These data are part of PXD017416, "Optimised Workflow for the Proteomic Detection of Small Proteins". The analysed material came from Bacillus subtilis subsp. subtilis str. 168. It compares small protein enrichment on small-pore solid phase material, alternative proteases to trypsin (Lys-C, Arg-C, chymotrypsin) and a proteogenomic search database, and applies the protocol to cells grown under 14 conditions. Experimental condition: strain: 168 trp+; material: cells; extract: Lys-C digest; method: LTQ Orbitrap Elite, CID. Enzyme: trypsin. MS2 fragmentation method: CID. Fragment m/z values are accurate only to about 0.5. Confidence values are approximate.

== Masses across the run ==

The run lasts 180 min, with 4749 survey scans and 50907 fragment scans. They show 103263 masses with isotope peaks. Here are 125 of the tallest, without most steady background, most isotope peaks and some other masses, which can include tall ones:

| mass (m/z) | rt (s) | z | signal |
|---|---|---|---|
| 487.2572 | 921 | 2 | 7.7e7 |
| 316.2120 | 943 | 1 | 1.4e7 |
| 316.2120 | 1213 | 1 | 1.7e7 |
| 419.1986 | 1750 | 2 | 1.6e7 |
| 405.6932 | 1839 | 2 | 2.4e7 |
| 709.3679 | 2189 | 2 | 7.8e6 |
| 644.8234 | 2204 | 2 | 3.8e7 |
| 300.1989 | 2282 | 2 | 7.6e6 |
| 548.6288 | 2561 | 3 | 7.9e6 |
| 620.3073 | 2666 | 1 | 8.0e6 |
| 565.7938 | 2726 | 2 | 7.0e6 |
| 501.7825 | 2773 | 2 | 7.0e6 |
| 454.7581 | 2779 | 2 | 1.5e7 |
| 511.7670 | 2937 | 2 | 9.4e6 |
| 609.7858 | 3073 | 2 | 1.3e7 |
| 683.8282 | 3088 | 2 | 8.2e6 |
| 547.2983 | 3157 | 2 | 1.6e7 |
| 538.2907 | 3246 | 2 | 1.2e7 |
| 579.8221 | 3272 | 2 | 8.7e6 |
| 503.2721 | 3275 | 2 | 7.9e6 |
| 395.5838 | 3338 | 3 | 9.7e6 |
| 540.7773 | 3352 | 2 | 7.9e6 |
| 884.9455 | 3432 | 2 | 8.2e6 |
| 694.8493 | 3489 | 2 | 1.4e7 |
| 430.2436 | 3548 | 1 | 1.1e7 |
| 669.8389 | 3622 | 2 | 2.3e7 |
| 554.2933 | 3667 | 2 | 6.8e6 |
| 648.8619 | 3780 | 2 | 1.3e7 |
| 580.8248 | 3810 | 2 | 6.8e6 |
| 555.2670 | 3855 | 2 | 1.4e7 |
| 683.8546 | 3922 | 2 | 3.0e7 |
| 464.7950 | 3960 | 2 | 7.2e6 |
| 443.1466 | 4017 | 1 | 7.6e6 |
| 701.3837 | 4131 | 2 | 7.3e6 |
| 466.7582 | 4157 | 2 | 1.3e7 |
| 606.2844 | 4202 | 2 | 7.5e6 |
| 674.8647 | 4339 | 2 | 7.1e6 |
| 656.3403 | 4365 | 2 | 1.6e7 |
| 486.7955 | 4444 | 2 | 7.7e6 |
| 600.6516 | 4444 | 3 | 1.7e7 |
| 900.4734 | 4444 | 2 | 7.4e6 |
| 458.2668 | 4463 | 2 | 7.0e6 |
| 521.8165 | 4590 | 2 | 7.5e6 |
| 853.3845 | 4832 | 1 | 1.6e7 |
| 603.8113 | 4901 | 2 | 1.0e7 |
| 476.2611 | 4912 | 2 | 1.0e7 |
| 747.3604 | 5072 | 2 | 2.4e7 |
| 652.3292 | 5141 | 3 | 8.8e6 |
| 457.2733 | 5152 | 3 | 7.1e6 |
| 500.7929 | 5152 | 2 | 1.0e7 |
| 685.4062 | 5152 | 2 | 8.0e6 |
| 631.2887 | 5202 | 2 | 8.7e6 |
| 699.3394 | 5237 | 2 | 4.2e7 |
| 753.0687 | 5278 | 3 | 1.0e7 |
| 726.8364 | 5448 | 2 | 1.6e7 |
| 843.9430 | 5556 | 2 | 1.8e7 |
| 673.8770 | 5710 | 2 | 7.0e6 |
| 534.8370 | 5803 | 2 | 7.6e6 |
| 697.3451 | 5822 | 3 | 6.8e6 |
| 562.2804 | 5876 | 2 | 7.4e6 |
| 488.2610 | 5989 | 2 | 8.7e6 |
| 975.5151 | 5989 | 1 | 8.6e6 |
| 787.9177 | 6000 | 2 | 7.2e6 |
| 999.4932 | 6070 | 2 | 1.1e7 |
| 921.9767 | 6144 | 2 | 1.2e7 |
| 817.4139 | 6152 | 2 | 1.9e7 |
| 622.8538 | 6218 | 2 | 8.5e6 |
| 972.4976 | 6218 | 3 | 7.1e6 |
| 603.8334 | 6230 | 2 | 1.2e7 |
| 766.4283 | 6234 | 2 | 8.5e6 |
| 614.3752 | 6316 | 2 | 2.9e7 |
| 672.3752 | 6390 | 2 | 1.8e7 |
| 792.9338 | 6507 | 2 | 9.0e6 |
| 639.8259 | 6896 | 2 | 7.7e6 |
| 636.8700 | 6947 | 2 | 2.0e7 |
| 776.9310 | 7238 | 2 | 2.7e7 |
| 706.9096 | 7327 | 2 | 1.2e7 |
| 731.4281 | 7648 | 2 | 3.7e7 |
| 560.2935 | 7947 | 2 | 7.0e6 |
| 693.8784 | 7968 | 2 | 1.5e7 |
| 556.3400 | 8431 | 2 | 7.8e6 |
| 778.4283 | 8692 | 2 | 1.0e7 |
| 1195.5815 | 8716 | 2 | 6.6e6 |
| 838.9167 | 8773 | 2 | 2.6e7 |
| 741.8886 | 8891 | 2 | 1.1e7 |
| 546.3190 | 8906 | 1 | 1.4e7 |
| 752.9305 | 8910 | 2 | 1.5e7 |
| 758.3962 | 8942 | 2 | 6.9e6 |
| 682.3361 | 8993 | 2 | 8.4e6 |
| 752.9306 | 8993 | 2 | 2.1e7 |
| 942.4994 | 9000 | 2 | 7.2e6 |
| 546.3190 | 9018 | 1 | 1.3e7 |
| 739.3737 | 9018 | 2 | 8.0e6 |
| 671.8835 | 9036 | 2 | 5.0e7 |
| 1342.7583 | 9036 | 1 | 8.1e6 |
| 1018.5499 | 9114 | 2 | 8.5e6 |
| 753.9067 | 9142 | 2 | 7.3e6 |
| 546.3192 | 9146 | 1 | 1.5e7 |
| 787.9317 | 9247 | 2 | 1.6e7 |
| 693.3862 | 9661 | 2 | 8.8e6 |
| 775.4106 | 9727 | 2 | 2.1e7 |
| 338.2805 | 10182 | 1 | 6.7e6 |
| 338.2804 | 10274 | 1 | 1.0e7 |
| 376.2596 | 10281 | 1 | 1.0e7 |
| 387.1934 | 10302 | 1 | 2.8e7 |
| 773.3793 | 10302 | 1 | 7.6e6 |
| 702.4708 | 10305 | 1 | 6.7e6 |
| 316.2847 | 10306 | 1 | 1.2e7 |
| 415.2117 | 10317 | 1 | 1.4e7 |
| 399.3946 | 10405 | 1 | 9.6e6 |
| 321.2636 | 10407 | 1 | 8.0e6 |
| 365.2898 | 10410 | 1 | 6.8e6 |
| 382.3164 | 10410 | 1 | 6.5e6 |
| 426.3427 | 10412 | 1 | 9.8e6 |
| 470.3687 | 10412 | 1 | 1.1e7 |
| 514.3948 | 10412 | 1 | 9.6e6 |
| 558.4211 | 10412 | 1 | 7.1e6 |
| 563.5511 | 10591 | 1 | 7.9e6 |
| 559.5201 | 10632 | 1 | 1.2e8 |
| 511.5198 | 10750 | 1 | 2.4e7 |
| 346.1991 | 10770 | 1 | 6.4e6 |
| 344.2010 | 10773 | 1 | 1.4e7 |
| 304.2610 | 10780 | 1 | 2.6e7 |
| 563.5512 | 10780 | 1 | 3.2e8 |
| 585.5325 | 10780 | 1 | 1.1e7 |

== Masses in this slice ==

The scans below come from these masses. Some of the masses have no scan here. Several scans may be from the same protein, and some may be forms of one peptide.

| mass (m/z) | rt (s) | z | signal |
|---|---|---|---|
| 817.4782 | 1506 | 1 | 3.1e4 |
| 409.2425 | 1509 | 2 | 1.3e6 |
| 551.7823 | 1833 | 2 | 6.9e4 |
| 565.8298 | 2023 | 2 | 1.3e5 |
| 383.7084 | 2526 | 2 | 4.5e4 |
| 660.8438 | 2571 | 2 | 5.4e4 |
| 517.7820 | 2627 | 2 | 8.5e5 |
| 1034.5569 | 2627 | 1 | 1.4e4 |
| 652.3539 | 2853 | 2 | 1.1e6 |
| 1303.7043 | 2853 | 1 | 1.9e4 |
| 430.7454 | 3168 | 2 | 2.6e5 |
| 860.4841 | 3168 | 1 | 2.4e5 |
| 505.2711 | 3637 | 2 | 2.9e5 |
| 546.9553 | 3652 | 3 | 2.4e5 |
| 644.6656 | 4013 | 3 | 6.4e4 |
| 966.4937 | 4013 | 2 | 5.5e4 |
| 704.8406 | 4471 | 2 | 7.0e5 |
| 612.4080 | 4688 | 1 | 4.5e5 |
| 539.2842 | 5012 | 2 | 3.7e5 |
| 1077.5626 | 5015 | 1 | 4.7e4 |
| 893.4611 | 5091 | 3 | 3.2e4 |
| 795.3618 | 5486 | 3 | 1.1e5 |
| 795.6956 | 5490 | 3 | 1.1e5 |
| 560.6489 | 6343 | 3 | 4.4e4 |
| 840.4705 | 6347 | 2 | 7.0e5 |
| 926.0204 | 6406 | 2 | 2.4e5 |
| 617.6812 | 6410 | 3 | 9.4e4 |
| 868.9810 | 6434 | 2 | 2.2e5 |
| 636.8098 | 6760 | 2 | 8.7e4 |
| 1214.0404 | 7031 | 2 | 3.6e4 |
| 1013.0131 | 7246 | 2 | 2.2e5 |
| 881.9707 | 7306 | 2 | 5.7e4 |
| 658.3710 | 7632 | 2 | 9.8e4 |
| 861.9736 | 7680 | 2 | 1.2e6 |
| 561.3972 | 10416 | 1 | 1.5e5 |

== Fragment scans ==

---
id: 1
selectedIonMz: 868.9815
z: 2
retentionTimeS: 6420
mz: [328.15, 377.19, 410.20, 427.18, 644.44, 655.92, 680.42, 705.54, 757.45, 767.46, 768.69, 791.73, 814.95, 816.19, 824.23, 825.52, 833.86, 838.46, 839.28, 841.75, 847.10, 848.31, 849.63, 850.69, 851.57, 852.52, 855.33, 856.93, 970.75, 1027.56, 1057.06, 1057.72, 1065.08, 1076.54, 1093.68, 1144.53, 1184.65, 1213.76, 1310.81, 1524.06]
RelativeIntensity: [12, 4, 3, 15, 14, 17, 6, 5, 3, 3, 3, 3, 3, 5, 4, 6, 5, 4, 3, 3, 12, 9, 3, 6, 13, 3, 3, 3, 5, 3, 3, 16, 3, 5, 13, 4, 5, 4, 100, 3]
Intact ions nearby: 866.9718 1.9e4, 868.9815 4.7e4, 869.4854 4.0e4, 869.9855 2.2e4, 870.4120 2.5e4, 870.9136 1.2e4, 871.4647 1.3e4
Matched peaks:
m/z 328.15: b3
m/z 377.19: y3
m/z 410.20: b4-NH3
m/z 427.18: b4
m/z 644.44: y6
m/z 655.92: y13++
m/z 680.42: b7
m/z 705.54: y14++
m/z 757.45: y7
m/z 767.46: b8
m/z 838.46: a9
m/z 849.63: b9-NH3
m/z 970.75: y9
m/z 1057.72: y10
m/z 1093.68: b11
m/z 1213.76: y12
m/z 1310.81: y13
m/z 1524.06: y15
Peptide: [Carbamidomethyl]-GVNVPGVSVNLPGITEK
Chance of being right: 70%
Source protein: Pyruvate kinase (pyk, P80885), if the peptide is right

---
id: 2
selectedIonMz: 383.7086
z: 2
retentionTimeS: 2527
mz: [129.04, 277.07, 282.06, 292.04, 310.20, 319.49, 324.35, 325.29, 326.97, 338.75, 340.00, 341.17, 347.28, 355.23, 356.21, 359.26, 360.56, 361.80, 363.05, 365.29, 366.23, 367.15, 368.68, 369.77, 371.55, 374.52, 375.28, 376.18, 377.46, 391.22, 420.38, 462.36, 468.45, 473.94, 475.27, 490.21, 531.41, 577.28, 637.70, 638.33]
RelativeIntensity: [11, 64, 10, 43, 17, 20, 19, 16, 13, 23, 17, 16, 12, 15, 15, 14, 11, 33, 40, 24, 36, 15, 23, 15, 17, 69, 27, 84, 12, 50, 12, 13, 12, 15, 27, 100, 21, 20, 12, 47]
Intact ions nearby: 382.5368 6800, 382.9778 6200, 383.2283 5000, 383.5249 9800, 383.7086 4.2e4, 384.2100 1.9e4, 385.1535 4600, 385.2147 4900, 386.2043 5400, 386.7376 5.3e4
Matched peaks:
m/z 129.04: y1-H2O
m/z 292.04: b2
m/z 363.05: b3
m/z 374.52: parent-H2O++
m/z 475.27: y5
m/z 638.33: y6
Peptide: KYAAADK
Chance of being right: 30%
Source protein: Polyketide synthase PksR (pksR, O31784), if the peptide is right

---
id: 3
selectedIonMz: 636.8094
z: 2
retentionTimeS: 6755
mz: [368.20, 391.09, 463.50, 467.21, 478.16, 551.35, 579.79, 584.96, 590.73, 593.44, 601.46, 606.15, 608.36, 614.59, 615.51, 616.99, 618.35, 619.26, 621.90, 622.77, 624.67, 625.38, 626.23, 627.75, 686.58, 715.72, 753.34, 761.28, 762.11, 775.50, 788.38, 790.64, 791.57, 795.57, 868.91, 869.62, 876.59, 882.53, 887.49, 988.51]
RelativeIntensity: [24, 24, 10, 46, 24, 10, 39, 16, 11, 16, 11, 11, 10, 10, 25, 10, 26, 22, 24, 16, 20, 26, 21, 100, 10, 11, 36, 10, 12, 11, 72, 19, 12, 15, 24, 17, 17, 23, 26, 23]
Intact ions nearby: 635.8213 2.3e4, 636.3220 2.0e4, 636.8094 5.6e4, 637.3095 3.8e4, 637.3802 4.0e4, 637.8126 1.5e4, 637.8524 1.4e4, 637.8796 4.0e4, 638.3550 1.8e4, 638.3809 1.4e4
Matched peaks:
m/z 368.20: b4-H2O
m/z 391.09: y3
m/z 467.21: b5-H2O
m/z 478.16: y4
m/z 551.35: y9++
m/z 625.38: y5
m/z 627.75: parent-H2O++
m/z 788.38: y6
m/z 795.57: b7
m/z 882.53: b8
m/z 887.49: y7
m/z 988.51: y8
Peptide: [Carbamyl]-GALTVYFSDEK
Chance of being right: 80%
Source protein: Glutamate-1-semialdehyde 2,1-aminomutase 2 (gsaB, P71084), if the peptide is right

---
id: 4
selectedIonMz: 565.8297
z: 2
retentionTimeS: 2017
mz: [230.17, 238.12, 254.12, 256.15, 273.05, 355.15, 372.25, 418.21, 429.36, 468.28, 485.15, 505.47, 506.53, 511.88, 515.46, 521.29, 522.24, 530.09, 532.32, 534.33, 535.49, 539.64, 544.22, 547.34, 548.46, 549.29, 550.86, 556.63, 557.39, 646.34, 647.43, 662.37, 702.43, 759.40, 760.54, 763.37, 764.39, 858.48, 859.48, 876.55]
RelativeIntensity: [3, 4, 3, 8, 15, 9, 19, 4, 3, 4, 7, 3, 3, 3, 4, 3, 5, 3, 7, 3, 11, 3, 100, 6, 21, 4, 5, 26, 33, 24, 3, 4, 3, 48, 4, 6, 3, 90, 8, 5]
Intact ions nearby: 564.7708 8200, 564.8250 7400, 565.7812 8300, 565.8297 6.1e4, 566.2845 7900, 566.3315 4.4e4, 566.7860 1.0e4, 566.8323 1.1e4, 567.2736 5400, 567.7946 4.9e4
Matched peaks:
m/z 256.15: b2-NH3
m/z 273.05: b2
m/z 355.15: b3-NH3
m/z 372.25: b3
m/z 418.21: y4
m/z 468.28: b4-NH3
m/z 485.15: b4
m/z 532.32: y5
m/z 556.63: parent-H2O++
m/z 646.34: y6
m/z 647.43: y6 M+1
m/z 759.40: y7
m/z 760.54: y7 M+1
m/z 858.48: y8
m/z 859.48: y8 M+1
Peptide: TK[Carbamyl]VLNNGTLK
Chance of being right: 80%
Alternatives: [Carbamyl]-TKVLNNGTLK, 10%
The site of the modification is ambiguous.
Source protein: Pyruvate kinase (pyk, P80885)

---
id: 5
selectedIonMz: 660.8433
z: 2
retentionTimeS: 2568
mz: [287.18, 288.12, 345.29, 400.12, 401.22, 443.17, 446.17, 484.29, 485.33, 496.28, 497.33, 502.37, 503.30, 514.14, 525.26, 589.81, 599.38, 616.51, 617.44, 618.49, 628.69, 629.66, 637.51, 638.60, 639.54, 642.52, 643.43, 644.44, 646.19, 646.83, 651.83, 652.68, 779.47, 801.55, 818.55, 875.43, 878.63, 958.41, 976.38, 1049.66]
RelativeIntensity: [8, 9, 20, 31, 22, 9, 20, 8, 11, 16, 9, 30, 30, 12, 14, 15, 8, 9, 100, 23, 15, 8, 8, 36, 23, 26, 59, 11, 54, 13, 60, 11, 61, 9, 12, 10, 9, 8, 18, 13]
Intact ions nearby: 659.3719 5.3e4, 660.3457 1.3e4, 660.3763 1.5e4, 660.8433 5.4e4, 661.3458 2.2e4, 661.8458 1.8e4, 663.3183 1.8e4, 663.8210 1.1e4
Matched peaks:
m/z 345.29: y3
m/z 443.17: b5
m/z 446.17: y4
m/z 485.33: y5-H2O
m/z 503.30: y5
m/z 525.26: b6-NH3 or y10++
m/z 589.81: y11++
m/z 637.51: b7-H2O
m/z 651.83: parent-H2O++
m/z 779.47: y7
m/z 801.55: b8-NH3
m/z 818.55: b8
m/z 875.43: b9
m/z 878.63: y8
m/z 958.41: b10-H2O
m/z 976.38: b10
m/z 1049.66: y10
Peptide: AAENGVLYGTPTK
Chance of being right: 99%
Source protein: Glutamate-1-semialdehyde 2,1-aminomutase 2 (gsaB, P71084)

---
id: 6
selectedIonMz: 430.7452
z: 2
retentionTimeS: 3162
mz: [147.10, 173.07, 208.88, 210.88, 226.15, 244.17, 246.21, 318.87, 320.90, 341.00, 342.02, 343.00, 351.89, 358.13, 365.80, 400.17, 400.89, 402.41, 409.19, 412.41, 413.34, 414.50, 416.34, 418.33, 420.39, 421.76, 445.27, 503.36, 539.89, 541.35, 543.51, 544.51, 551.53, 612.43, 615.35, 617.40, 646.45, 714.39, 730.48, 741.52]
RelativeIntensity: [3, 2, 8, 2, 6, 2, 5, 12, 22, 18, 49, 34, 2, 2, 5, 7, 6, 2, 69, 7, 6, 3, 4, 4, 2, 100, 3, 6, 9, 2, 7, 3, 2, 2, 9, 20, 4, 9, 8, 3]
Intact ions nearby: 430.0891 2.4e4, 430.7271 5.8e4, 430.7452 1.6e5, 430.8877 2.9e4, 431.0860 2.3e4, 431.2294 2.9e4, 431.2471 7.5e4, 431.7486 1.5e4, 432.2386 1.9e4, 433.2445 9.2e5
Matched peaks:
m/z 147.10: y1
m/z 208.88: y4++
m/z 226.15: b2-H2O
m/z 244.17: b2
m/z 246.21: y2
m/z 358.13: b3
m/z 365.80: y7++
m/z 416.34: y4
m/z 421.76: parent-H2O++
m/z 445.27: b4
m/z 503.36: y5
m/z 615.35: b6
m/z 617.40: y6
m/z 714.39: b7
m/z 730.48: y7
Peptide: [Carbamyl]-SLNSGIVK
Chance of being right: 90%
Source protein: Pyruvate kinase (pyk, P80885)

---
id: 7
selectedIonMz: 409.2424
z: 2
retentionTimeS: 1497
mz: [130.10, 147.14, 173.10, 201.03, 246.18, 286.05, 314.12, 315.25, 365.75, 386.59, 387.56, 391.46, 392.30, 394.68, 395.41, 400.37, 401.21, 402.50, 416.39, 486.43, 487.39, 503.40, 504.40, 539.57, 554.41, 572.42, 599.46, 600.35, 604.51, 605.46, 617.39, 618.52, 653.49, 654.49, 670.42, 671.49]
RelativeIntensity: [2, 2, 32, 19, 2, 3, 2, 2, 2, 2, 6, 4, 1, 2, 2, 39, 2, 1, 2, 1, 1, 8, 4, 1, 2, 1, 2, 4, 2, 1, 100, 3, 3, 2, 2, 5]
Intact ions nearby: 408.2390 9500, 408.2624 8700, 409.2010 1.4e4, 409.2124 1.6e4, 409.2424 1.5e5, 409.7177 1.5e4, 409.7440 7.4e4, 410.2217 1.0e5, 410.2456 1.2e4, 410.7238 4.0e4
Compared with scan 6, the neutral mass is about 43.01 Da lighter. Shared peaks include scan 6's y1, y2, y4, y5 and y6. Moved by the same mass: that scan's b2 to 201.03, b7 to 671.49.
Matched peaks:
m/z 147.14: y1
m/z 173.10: a2
m/z 201.03: b2
m/z 246.18: y2
m/z 400.37: parent-H2O++
m/z 416.39: y4
m/z 503.40: y5
m/z 600.35: y6-NH3
m/z 617.39: y6
m/z 618.52: y6 M+1
m/z 653.49: b7-H2O
m/z 671.49: b7
Peptide: SLNSGIVK
Chance of being right: 99%
Source protein: Pyruvate kinase (pyk, P80885)

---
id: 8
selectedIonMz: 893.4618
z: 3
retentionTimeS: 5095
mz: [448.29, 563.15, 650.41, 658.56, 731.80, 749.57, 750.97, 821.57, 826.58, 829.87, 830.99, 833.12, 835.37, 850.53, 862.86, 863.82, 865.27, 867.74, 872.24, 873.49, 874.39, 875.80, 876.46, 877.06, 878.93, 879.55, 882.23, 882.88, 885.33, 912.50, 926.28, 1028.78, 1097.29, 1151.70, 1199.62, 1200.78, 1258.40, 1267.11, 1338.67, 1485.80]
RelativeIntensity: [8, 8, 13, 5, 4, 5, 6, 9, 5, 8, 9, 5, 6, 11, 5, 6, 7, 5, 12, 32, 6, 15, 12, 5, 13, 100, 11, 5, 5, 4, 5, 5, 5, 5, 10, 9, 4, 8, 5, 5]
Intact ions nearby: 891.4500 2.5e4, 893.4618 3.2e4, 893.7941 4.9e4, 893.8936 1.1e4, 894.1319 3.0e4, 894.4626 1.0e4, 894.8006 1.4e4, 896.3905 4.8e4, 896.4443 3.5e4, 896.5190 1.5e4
Matched peaks:
m/z 658.56: b11++
m/z 731.80: y20+++
m/z 750.97: y14++
m/z 821.57: b15++
m/z 850.53: y23+++
m/z 1028.78: y19++
m/z 1097.29: y20++
m/z 1151.70: y11
Peptide: [Carbamyl]-SIELHNEALQHIVGGVNSPSRSYK
Chance of being right: 30%
Source protein: Glutamate-1-semialdehyde 2,1-aminomutase 2 (gsaB, P71084), if the peptide is right

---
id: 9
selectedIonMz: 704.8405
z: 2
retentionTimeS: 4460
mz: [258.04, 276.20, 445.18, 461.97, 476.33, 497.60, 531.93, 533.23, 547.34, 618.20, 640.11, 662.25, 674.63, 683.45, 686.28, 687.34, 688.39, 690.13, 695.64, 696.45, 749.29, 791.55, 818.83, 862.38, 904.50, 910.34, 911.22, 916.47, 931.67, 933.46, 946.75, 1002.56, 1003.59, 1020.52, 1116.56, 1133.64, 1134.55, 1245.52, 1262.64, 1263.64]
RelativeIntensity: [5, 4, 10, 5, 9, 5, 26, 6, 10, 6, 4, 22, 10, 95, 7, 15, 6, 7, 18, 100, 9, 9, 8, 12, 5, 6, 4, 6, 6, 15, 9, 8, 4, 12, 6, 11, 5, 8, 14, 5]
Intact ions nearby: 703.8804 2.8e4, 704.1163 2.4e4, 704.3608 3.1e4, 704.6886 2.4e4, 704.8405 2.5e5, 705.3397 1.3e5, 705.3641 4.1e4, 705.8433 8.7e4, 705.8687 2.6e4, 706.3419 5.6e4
Matched peaks:
m/z 276.20: y2
m/z 476.33: y4
m/z 531.93: y9++
m/z 547.34: y5
m/z 618.20: b5
m/z 640.11: y11++
m/z 695.64: parent-H2O++
m/z 749.29: b6
m/z 791.55: y7
m/z 862.38: b7
m/z 916.47: b8-NH3
m/z 933.46: b8
m/z 1002.56: b9-H2O
m/z 1020.52: b9
m/z 1116.56: b10-NH3
m/z 1133.64: b10
m/z 1134.55: b10 M+1
m/z 1245.52: b11-NH3
m/z 1262.64: b11
m/z 1263.64: b11 M+1
Peptide: [Carbamyl]-STDRDMIASLEK
Chance of being right: 85%
Source protein: Pyruvate kinase (pyk, P80885)

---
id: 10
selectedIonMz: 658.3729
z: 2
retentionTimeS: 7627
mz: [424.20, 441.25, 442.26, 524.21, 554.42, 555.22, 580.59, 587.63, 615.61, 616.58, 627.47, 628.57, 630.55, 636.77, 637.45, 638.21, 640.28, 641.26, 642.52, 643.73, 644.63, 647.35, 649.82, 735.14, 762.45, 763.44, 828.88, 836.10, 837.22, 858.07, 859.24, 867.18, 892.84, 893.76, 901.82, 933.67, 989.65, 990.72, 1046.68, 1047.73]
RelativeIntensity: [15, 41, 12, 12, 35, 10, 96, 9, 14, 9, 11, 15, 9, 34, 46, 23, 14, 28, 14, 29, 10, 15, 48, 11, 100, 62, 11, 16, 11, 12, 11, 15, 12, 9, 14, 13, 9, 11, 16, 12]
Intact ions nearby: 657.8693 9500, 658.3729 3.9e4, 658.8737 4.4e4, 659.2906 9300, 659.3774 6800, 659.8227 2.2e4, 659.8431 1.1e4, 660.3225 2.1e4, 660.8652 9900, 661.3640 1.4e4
Matched peaks:
m/z 424.20: y4
m/z 441.25: b5
m/z 442.26: b5 M+1
m/z 554.42: b6
m/z 555.22: b6 M+1
m/z 580.59: y13++
m/z 649.82: parent-H2O++
m/z 762.45: y8
m/z 763.44: y8 M+1
m/z 989.65: y11
m/z 1046.68: y12
m/z 1047.73: y12 M+1
Peptide: [Carbamyl]-IIGGGLPIGAYGGK
Chance of being right: 40%
Source protein: Glutamate-1-semialdehyde 2,1-aminomutase 2 (gsaB, P71084), if the peptide is right

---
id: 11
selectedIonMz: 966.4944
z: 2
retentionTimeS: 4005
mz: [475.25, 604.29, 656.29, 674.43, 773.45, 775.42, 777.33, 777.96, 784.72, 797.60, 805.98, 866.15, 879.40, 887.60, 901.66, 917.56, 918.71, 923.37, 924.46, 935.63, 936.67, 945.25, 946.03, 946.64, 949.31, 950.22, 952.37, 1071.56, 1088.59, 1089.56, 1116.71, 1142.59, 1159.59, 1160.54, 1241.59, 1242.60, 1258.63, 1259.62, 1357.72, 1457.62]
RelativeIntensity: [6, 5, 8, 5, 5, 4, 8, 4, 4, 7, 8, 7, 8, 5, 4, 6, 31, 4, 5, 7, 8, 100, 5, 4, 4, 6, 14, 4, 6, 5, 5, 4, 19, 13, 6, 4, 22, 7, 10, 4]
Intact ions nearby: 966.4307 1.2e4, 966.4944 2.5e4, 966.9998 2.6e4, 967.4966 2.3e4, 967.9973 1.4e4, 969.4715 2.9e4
Matched peaks:
m/z 475.25: y4
m/z 604.29: y5
m/z 656.29: b7-H2O
m/z 674.43: b7
m/z 773.45: b8
m/z 775.42: y6
m/z 777.33: y14++
m/z 805.98: y15++
m/z 887.60: y16++
m/z 1071.56: y9-NH3
m/z 1088.59: y9
m/z 1089.56: y9 M+1
m/z 1142.59: y10-NH3
m/z 1159.59: y10
m/z 1160.54: y10 M+1
m/z 1241.59: y11-NH3
m/z 1242.60: y11-NH3 M+1
m/z 1258.63: y11
m/z 1259.62: y11 M+1
m/z 1357.72: y12
m/z 1457.62: b14
Peptide: SAYGPVVVAQNAK[Carbamyl]EAEQK
Chance of being right: 80%
Source protein: Pyruvate kinase (pyk, P80885), if the peptide is right

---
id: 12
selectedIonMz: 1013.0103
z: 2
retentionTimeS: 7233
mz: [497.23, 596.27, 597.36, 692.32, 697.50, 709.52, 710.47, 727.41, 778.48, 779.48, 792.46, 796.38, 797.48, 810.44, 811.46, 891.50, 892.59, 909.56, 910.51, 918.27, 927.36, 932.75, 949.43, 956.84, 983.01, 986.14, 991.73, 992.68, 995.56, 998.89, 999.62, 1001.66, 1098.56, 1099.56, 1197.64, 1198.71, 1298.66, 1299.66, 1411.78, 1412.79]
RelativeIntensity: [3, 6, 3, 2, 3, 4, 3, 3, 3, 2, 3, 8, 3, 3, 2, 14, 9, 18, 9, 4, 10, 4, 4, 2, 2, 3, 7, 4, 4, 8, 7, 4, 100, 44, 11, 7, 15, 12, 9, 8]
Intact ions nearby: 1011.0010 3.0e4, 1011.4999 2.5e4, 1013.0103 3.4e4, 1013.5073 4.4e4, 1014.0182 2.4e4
Matched peaks:
m/z 497.23: b5-H2O
m/z 596.27: b6-H2O
m/z 697.50: y12-H2O++
m/z 709.52: b7-H2O
m/z 727.41: b7
m/z 810.44: b8-H2O
m/z 909.56: b9-H2O
m/z 1001.66: y8
m/z 1098.56: y9
m/z 1099.56: y9 M+1
m/z 1197.64: y10
m/z 1198.71: y10 M+1
m/z 1298.66: y11
m/z 1299.66: y11 M+1
m/z 1411.78: y12
m/z 1412.79: y12 M+1
Peptide: SIANEVITVPFNDIDSYK
Chance of being right: 90%
Source protein: Glutamate-1-semialdehyde 2,1-aminomutase 2 (gsaB, P71084)

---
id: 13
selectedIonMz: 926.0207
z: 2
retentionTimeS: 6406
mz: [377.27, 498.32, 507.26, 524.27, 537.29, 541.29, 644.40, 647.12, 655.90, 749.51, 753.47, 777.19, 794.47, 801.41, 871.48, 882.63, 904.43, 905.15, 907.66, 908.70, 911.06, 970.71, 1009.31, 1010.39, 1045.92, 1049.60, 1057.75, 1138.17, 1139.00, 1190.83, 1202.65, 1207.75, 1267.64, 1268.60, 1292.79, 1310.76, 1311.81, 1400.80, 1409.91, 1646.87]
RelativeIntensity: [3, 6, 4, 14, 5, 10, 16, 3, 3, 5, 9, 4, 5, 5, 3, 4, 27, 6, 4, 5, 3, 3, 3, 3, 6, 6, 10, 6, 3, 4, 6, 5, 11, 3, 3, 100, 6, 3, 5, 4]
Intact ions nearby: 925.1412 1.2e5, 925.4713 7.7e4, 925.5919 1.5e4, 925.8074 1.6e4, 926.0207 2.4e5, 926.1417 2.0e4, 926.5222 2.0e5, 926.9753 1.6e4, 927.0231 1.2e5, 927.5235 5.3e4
Matched peaks:
m/z 377.27: y3
m/z 524.27: b5-NH3
m/z 541.29: b5
m/z 644.40: y6
m/z 655.90: y13++
m/z 753.47: y15-H2O++
m/z 794.47: b8
m/z 871.48: y8
m/z 970.71: y9
m/z 1057.75: y10
m/z 1190.83: b12-NH3
m/z 1207.75: b12
m/z 1292.79: y13-H2O
m/z 1310.76: y13
m/z 1311.81: y13 M+1
m/z 1409.91: y14
Peptide: [Carbamyl]-KGVNVPGVSVNLPGITEK
Chance of being right: 20%
Alternatives: K[Carbamyl]GVNVPGVSVNLPGITEK, 15%
The site of the modification is ambiguous.
Source protein: Pyruvate kinase (pyk, P80885), if the peptide is right

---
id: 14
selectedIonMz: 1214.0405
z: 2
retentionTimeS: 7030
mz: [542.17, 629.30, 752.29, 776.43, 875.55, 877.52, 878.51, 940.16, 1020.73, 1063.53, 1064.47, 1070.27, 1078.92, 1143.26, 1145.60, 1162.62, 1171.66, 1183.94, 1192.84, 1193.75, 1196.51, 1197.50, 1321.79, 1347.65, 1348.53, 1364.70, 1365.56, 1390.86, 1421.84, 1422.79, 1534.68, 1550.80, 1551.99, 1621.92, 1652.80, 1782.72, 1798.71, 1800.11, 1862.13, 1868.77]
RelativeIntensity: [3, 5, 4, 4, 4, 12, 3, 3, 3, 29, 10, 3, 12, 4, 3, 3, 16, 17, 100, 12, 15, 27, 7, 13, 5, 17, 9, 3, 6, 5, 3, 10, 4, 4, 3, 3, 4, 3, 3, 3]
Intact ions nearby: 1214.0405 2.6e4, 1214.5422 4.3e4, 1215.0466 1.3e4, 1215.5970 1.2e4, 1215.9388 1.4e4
Matched peaks:
m/z 542.17: y4
m/z 629.30: y5
m/z 776.43: y6
m/z 875.55: y15++
m/z 877.52: y7 or b7
m/z 940.16: y16++
m/z 1063.53: y9
m/z 1064.47: y9 M+1
m/z 1078.92: y18++
m/z 1143.26: y19++
m/z 1145.60: b9-NH3
m/z 1162.62: b9
m/z 1347.65: b11-NH3
m/z 1348.53: b11-NH3 M+1
m/z 1364.70: b11
m/z 1365.56: b11 M+1
m/z 1550.80: y13 or b13
m/z 1621.92: y14
m/z 1798.71: b15
m/z 1868.77: b16-NH3
Peptide: [Carbamyl]-VENYEQAERSDGETFSTFFK
Chance of being right: 85%
Source protein: Glutamate-1-semialdehyde 2,1-aminomutase 2 (gsaB, P71084)

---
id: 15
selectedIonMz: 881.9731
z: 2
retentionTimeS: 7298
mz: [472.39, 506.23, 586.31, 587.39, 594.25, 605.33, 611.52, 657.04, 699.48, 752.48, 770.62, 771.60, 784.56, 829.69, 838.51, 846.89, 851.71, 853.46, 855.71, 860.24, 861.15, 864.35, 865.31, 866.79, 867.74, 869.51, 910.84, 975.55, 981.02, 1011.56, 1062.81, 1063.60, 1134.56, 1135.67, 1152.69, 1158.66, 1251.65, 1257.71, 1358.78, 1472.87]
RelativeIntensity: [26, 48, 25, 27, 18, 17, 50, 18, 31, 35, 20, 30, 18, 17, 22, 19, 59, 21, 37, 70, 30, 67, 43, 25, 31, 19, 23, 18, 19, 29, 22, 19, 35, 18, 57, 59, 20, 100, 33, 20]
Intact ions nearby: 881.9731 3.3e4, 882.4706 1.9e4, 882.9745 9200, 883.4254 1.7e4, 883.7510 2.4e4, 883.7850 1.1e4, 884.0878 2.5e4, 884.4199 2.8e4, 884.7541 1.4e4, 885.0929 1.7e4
Matched peaks: none made
Peptide: unidentified

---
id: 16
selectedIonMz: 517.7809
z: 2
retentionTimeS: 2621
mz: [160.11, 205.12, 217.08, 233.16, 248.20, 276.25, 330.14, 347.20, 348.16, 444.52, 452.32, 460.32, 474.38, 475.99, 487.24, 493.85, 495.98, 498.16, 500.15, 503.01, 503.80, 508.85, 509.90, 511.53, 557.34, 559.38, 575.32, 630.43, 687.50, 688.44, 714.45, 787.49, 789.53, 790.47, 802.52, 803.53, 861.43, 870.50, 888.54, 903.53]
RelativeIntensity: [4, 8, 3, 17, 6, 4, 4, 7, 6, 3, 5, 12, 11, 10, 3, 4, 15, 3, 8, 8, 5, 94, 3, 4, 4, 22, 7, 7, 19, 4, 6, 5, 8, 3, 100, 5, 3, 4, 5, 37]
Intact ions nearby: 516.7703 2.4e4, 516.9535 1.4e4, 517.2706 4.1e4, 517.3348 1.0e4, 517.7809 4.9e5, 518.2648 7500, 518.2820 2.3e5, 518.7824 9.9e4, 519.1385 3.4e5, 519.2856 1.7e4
Matched peaks:
m/z 205.12: a2
m/z 233.16: b2
m/z 248.20: y2
m/z 347.20: y3
m/z 348.16: b3
m/z 452.32: y9++
m/z 460.32: y4
m/z 508.85: parent-H2O++
m/z 557.34: b6-H2O
m/z 559.38: y5
m/z 575.32: b6
m/z 630.43: y6
m/z 687.50: y7
m/z 787.49: b8
m/z 802.52: y8
m/z 803.53: y8 M+1
m/z 870.50: b9-H2O
m/z 888.54: b9
m/z 903.53: y9
Peptide: MTDGAVLVTK
Chance of being right: 99%
Source protein: Pyruvate kinase (pyk, P80885)

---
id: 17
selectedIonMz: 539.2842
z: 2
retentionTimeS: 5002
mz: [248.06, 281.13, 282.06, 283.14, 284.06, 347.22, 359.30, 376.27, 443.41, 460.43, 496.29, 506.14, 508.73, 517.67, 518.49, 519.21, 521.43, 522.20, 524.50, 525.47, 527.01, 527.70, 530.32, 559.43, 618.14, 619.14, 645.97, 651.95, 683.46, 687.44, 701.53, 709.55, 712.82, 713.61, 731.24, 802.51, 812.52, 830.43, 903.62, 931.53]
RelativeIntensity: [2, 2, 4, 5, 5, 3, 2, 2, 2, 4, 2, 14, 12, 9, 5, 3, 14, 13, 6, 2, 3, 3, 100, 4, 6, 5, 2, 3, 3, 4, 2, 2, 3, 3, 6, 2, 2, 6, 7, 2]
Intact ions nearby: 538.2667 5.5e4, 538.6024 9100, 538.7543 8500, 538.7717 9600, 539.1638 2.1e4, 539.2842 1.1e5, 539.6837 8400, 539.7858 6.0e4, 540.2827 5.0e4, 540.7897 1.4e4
Relative to scan 16, the neutral mass is about 43.01 Da heavier. The peaks in common include that scan's y3, y4, y5, y7, y8 and y9. Moved by the same mass: that scan's b6 to 618.14, b8 to 830.43, b9 to 931.53.
Matched peaks:
m/z 347.22: y3
m/z 460.43: y4
m/z 519.21: b5
m/z 530.32: parent-H2O++
m/z 559.43: y5
m/z 618.14: b6
m/z 687.44: y7
m/z 731.24: b7
m/z 802.51: y8
m/z 830.43: b8
m/z 903.62: y9
m/z 931.53: b9
Peptide: [Carbamyl]-MTDGAVLVTK
Chance of being right: 85%
Source protein: Pyruvate kinase (pyk, P80885)

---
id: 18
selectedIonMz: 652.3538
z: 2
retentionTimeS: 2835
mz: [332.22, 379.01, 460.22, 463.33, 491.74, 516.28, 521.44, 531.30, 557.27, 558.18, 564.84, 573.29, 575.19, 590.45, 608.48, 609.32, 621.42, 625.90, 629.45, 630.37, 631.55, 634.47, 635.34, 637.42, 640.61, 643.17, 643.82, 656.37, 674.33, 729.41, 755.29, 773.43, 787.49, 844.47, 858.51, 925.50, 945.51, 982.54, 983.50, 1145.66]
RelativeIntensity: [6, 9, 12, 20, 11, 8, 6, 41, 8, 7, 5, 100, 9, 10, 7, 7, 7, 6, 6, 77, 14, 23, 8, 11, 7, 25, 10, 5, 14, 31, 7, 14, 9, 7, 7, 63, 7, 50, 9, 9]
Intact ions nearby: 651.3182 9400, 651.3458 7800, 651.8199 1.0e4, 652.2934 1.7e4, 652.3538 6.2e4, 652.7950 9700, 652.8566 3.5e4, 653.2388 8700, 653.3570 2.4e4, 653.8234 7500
Matched peaks:
m/z 332.22: y3
m/z 379.01: b4
m/z 460.22: y4
m/z 463.33: y9++
m/z 491.74: y10++
m/z 531.30: y5
m/z 557.27: b6-H2O
m/z 573.29: y11++
m/z 575.19: b6
m/z 609.32: y12++
m/z 630.37: y6
m/z 631.55: y6 M+1
m/z 643.17: parent-H2O++
m/z 656.37: b7-H2O
m/z 674.33: b7
m/z 729.41: y7
m/z 755.29: b8-H2O
m/z 773.43: b8
m/z 844.47: b9
m/z 925.50: y9
m/z 982.54: y10
m/z 983.50: y10 M+1
m/z 1145.66: y11
Peptide: SAYGPVVVAQNAK
Chance of being right: 99%
Source protein: Pyruvate kinase (pyk, P80885)

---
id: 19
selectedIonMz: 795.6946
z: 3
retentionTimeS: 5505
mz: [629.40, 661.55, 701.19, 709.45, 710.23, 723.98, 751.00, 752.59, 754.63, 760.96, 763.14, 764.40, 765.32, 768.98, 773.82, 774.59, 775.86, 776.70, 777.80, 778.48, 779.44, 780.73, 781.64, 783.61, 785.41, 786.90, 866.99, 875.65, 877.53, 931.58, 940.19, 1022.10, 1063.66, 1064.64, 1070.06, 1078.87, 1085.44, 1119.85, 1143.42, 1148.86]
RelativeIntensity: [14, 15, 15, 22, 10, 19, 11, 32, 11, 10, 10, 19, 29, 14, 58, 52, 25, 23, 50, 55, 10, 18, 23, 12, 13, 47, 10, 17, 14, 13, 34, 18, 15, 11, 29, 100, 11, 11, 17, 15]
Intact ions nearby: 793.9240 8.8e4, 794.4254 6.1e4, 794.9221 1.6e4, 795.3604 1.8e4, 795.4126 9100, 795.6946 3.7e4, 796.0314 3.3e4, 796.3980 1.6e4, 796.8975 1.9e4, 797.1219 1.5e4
Matched peaks:
m/z 629.40: y5
m/z 661.55: b11++
m/z 754.63: b13++
m/z 763.14: b6
m/z 775.86: y13++
m/z 875.65: y15++
m/z 877.53: y7
m/z 940.19: y16++
m/z 1063.66: y9
m/z 1064.64: y9 M+1
m/z 1078.87: y18++
Peptide: VENYEQAERSDGETFSTFFK as its M+1 isotope
Chance of being right: 85%
Alternatives: VENYEQ[Deamidated]AERSDGETFSTFFK, 5%; VEN[Deamidated]YEQAERSDGETFSTFFK, 5%
The extra dalton could be deamidation or an isotope peak.
Source protein: Glutamate-1-semialdehyde 2,1-aminomutase 2 (gsaB, P71084)

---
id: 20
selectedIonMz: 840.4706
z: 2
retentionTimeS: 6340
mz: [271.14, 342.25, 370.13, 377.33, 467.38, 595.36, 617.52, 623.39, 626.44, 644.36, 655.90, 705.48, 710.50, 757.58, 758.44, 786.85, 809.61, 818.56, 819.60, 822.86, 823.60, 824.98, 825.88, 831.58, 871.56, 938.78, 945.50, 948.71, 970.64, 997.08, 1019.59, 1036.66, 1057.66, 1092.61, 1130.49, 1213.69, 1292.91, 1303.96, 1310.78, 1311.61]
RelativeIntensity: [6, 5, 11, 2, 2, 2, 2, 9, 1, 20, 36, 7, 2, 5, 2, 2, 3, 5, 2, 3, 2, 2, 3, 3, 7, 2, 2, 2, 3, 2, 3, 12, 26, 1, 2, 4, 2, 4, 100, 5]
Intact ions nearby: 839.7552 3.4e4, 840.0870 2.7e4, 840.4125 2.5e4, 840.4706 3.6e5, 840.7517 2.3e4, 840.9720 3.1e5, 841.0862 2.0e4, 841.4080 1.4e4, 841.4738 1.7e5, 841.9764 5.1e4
Matched peaks:
m/z 271.14: b3
m/z 342.25: a4
m/z 370.13: b4
m/z 377.33: y3
m/z 467.38: b5
m/z 623.39: b7
m/z 644.36: y6
m/z 655.90: y13++
m/z 705.48: y14++
m/z 710.50: b8
m/z 757.58: y7
m/z 758.44: y7 M+1
m/z 809.61: b9
m/z 831.58: parent-H2O++
m/z 871.56: y8
m/z 970.64: y9
m/z 1019.59: b11-NH3
m/z 1036.66: b11
m/z 1057.66: y10
m/z 1213.69: y12
m/z 1303.96: b14
m/z 1310.78: y13
m/z 1311.61: y13 M+1
Peptide: GVNVPGVSVNLPGITEK
Chance of being right: 99%
Source protein: Pyruvate kinase (pyk, P80885)

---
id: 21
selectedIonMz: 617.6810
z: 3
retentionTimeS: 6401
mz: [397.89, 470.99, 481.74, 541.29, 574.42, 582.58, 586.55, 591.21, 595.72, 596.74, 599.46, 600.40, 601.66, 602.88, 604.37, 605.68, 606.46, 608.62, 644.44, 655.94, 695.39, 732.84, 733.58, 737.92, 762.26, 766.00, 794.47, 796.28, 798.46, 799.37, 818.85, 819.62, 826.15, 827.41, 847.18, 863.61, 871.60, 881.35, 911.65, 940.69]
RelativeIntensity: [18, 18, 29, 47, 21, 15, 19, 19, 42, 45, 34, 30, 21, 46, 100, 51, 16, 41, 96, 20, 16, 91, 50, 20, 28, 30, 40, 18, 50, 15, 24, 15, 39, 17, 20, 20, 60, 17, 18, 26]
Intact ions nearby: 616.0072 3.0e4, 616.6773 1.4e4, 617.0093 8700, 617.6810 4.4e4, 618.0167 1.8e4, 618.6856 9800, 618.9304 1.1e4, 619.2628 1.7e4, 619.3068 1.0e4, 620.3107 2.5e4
Matched peaks:
m/z 397.89: b8++
m/z 541.29: b5
m/z 604.37: b12++
m/z 644.44: y6
m/z 655.94: y13++
m/z 695.39: b7
m/z 737.92: b15++
m/z 794.47: b8
m/z 871.60: y8
m/z 881.35: b9
Peptide: [Carbamyl]-KGVNVPGVSVNLPGITEK
Chance of being right: 20%
Alternatives: K[Carbamyl]GVNVPGVSVNLPGITEK, 10%
The site of the modification is ambiguous.
Source protein: Pyruvate kinase (pyk, P80885), if the peptide is right

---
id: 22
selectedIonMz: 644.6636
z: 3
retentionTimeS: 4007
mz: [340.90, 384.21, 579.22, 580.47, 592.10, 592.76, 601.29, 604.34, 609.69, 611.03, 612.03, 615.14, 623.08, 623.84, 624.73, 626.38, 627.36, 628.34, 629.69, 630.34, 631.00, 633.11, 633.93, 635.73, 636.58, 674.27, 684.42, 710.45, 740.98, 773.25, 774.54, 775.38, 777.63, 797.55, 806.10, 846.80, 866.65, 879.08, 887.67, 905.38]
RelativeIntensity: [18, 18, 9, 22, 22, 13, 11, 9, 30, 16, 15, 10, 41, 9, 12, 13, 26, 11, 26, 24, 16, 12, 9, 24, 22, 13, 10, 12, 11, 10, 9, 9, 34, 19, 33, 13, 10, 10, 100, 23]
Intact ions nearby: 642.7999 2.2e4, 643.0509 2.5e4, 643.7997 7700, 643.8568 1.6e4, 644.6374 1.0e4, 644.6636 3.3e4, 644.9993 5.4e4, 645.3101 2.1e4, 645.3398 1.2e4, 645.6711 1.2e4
Matched peaks:
m/z 579.22: b12++
m/z 580.47: y10++
m/z 604.34: y5
m/z 629.69: y11++
m/z 674.27: b7
m/z 773.25: b8
m/z 775.38: y6
m/z 777.63: y14++
m/z 806.10: y15++
m/z 887.67: y16++
Peptide: SAYGPVVVAQNAK[Carbamyl]EAEQK
Chance of being right: 30%
Source protein: Pyruvate kinase (pyk, P80885), if the peptide is right

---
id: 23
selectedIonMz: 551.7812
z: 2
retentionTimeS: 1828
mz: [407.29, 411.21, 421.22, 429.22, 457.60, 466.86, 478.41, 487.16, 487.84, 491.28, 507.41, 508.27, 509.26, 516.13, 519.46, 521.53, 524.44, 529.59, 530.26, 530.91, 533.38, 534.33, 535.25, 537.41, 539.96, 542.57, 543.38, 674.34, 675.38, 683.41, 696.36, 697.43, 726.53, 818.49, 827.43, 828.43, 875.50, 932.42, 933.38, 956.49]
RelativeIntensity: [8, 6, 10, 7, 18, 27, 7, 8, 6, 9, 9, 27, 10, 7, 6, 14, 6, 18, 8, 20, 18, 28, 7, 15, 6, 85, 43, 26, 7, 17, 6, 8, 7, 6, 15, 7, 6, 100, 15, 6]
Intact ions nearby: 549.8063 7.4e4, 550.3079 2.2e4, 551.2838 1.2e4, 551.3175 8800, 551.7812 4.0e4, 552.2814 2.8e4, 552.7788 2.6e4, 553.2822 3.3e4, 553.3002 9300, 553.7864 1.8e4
Matched peaks:
m/z 407.29: y3
m/z 411.21: b6-H2O
m/z 429.22: b6
m/z 466.86: y10++
m/z 507.41: y11-H2O++
m/z 508.27: b7-H2O
m/z 509.26: b7-H2O M+1
m/z 542.57: parent-H2O++
m/z 674.34: y6
m/z 675.38: y6 M+1
m/z 696.36: b9
m/z 818.49: y8
m/z 827.43: b10
m/z 828.43: b10 M+1
m/z 875.50: y9
m/z 932.42: y10
m/z 933.38: y10 M+1
m/z 956.49: b11
Peptide: AVGGGSPVAMEK
Chance of being right: 99%
Source protein: Glutamate-1-semialdehyde 2,1-aminomutase 2 (gsaB, P71084)

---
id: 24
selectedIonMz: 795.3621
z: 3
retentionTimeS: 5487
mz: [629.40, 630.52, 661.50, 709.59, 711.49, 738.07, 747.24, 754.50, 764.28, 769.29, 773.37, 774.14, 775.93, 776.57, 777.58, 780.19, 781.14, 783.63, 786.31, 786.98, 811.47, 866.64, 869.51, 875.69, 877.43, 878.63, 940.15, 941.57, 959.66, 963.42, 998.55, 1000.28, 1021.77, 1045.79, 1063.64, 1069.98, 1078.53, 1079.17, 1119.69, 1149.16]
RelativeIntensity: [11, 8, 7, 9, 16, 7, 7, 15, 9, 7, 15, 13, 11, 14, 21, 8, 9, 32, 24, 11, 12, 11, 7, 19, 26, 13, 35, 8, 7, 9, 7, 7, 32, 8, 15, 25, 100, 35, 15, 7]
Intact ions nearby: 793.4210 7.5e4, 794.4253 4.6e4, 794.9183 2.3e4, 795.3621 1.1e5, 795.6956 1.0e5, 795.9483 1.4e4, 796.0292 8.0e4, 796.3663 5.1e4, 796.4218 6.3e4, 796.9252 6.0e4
Relative to scan 14, this peptide measures about 43.00 Da lighter. Shared peaks include scan 14's y5, y6, y9, y15++, y16++ and y18++.
Matched peaks:
m/z 629.40: y5
m/z 661.50: b11++
m/z 711.49: y12++
m/z 754.50: b13++
m/z 775.93: y13++
m/z 776.57: y6
m/z 811.47: y14++
m/z 866.64: y15-H2O++
m/z 869.51: b15-H2O++
m/z 875.69: y15++
m/z 877.43: y7
m/z 940.15: y16++
m/z 963.42: b8
m/z 1021.77: y17++
m/z 1063.64: y9
m/z 1078.53: y18++
m/z 1119.69: b19++ or b9
Peptide: VENYEQAERSDGETFSTFFK
Chance of being right: 99%
Source protein: Glutamate-1-semialdehyde 2,1-aminomutase 2 (gsaB, P71084)

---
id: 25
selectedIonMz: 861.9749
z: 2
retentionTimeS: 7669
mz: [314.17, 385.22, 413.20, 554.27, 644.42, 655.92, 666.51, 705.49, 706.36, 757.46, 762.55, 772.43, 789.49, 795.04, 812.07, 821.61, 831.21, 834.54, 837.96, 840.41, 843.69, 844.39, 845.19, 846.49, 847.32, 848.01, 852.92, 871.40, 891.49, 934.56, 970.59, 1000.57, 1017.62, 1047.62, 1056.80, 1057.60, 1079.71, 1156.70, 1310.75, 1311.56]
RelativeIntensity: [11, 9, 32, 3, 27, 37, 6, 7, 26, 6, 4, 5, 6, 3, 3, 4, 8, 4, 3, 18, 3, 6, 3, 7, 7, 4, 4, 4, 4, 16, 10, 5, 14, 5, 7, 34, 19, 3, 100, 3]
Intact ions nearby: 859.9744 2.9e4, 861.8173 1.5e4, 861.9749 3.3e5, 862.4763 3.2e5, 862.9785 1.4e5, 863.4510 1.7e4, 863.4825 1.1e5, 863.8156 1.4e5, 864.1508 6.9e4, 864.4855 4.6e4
Compared with scan 20, this peptide measures about 43.01 Da heavier. Recurring here: scan 20's y6, y7, y8, y9, y10, y13, y13++ and y14++. Shifted by that mass: scan 20's b3 to 314.17, b4 to 413.20, b7 to 666.51, b11 to 1079.71.
Matched peaks:
m/z 314.17: b3
m/z 385.22: a4
m/z 413.20: b4
m/z 644.42: y6
m/z 655.92: y13++
m/z 666.51: b7
m/z 705.49: y14++
m/z 757.46: y7
m/z 762.55: y15++
m/z 812.07: y16++
m/z 834.54: b9-H2O
m/z 852.92: parent-H2O++
m/z 871.40: y8
m/z 970.59: y9
m/z 1057.60: y10
m/z 1079.71: b11
m/z 1156.70: y11
m/z 1310.75: y13
m/z 1311.56: y13 M+1
Peptide: [Carbamyl]-GVNVPGVSVNLPGITEK
Chance of being right: 90%
Source protein: Pyruvate kinase (pyk, P80885)

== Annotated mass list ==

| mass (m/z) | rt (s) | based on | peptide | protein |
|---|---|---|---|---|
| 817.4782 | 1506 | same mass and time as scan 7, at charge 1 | SLNSGIVK | pyk |
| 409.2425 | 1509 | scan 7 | SLNSGIVK | pyk |
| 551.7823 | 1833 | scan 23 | AVGGGSPVAMEK | gsaB |
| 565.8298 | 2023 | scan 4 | TK[Carbamyl]VLNNGTLK (site uncertain) | pyk |
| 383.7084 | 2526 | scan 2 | KYAAADK (only a guess) | pksR, if the peptide is right |
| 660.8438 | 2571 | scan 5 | AAENGVLYGTPTK | gsaB |
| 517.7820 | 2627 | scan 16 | MTDGAVLVTK | pyk |
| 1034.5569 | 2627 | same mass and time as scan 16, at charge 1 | MTDGAVLVTK | pyk |
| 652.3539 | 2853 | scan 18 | SAYGPVVVAQNAK | pyk |
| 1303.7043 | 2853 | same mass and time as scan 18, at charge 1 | SAYGPVVVAQNAK | pyk |
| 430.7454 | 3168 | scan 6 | [Carbamyl]-SLNSGIVK | pyk |
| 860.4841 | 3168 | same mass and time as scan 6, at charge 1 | [Carbamyl]-SLNSGIVK | pyk |
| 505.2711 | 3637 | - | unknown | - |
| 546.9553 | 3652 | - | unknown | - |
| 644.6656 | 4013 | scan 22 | SAYGPVVVAQNAK[Carbamyl]EAEQK (only a guess) | pyk, if the peptide is right |
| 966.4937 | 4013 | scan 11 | SAYGPVVVAQNAK[Carbamyl]EAEQK (uncertain) | pyk, if the peptide is right |
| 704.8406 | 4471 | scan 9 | [Carbamyl]-STDRDMIASLEK | pyk |
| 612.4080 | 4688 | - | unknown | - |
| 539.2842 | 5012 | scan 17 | [Carbamyl]-MTDGAVLVTK | pyk |
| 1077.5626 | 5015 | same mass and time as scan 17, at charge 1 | [Carbamyl]-MTDGAVLVTK | pyk |
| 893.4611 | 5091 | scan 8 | [Carbamyl]-SIELHNEALQHIVGGVNSPSRSYK (only a guess) | gsaB, if the peptide is right |
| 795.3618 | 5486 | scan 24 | VENYEQAERSDGETFSTFFK | gsaB |
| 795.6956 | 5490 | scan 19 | VENYEQAERSDGETFSTFFK as its M+1 isotope | gsaB |
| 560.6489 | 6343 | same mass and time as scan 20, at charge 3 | GVNVPGVSVNLPGITEK | pyk |
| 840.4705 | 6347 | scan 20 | GVNVPGVSVNLPGITEK | pyk |
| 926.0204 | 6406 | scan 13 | [Carbamyl]-KGVNVPGVSVNLPGITEK (only a guess) | pyk, if the peptide is right |
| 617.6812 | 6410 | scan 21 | [Carbamyl]-KGVNVPGVSVNLPGITEK (only a guess) | pyk, if the peptide is right |
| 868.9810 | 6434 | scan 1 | [Carbamidomethyl]-GVNVPGVSVNLPGITEK (uncertain) | pyk, if the peptide is right |
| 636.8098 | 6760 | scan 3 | [Carbamyl]-GALTVYFSDEK (uncertain) | gsaB, if the peptide is right |
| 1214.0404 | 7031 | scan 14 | [Carbamyl]-VENYEQAERSDGETFSTFFK | gsaB |
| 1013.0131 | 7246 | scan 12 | SIANEVITVPFNDIDSYK | gsaB |
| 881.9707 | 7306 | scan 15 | unknown | - |
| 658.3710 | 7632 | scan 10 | [Carbamyl]-IIGGGLPIGAYGGK (only a guess) | gsaB, if the peptide is right |
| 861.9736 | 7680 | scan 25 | [Carbamyl]-GVNVPGVSVNLPGITEK | pyk |
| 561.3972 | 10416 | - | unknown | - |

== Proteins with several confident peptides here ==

- Scans 4, 6, 7, 9, 16, 17, 18, 20 and 25: 6 peptides of Pyruvate kinase (pyk, P80885). These scans cover residues 144-153, 157-173, 439-446, 486-498 and 504-525 of its 585 residues. Scans 1, 11, 13, 21 and 22 may belong here too.
- Scans 5, 12, 14, 19, 23 and 24: 4 peptides of Glutamate-1-semialdehyde 2,1-aminomutase 2 (gsaB, P71084). These scans cover residues 29-40, 80-92, 173-190 and 366-385 of its 429 residues. Scans 3, 8 and 10 may belong here too.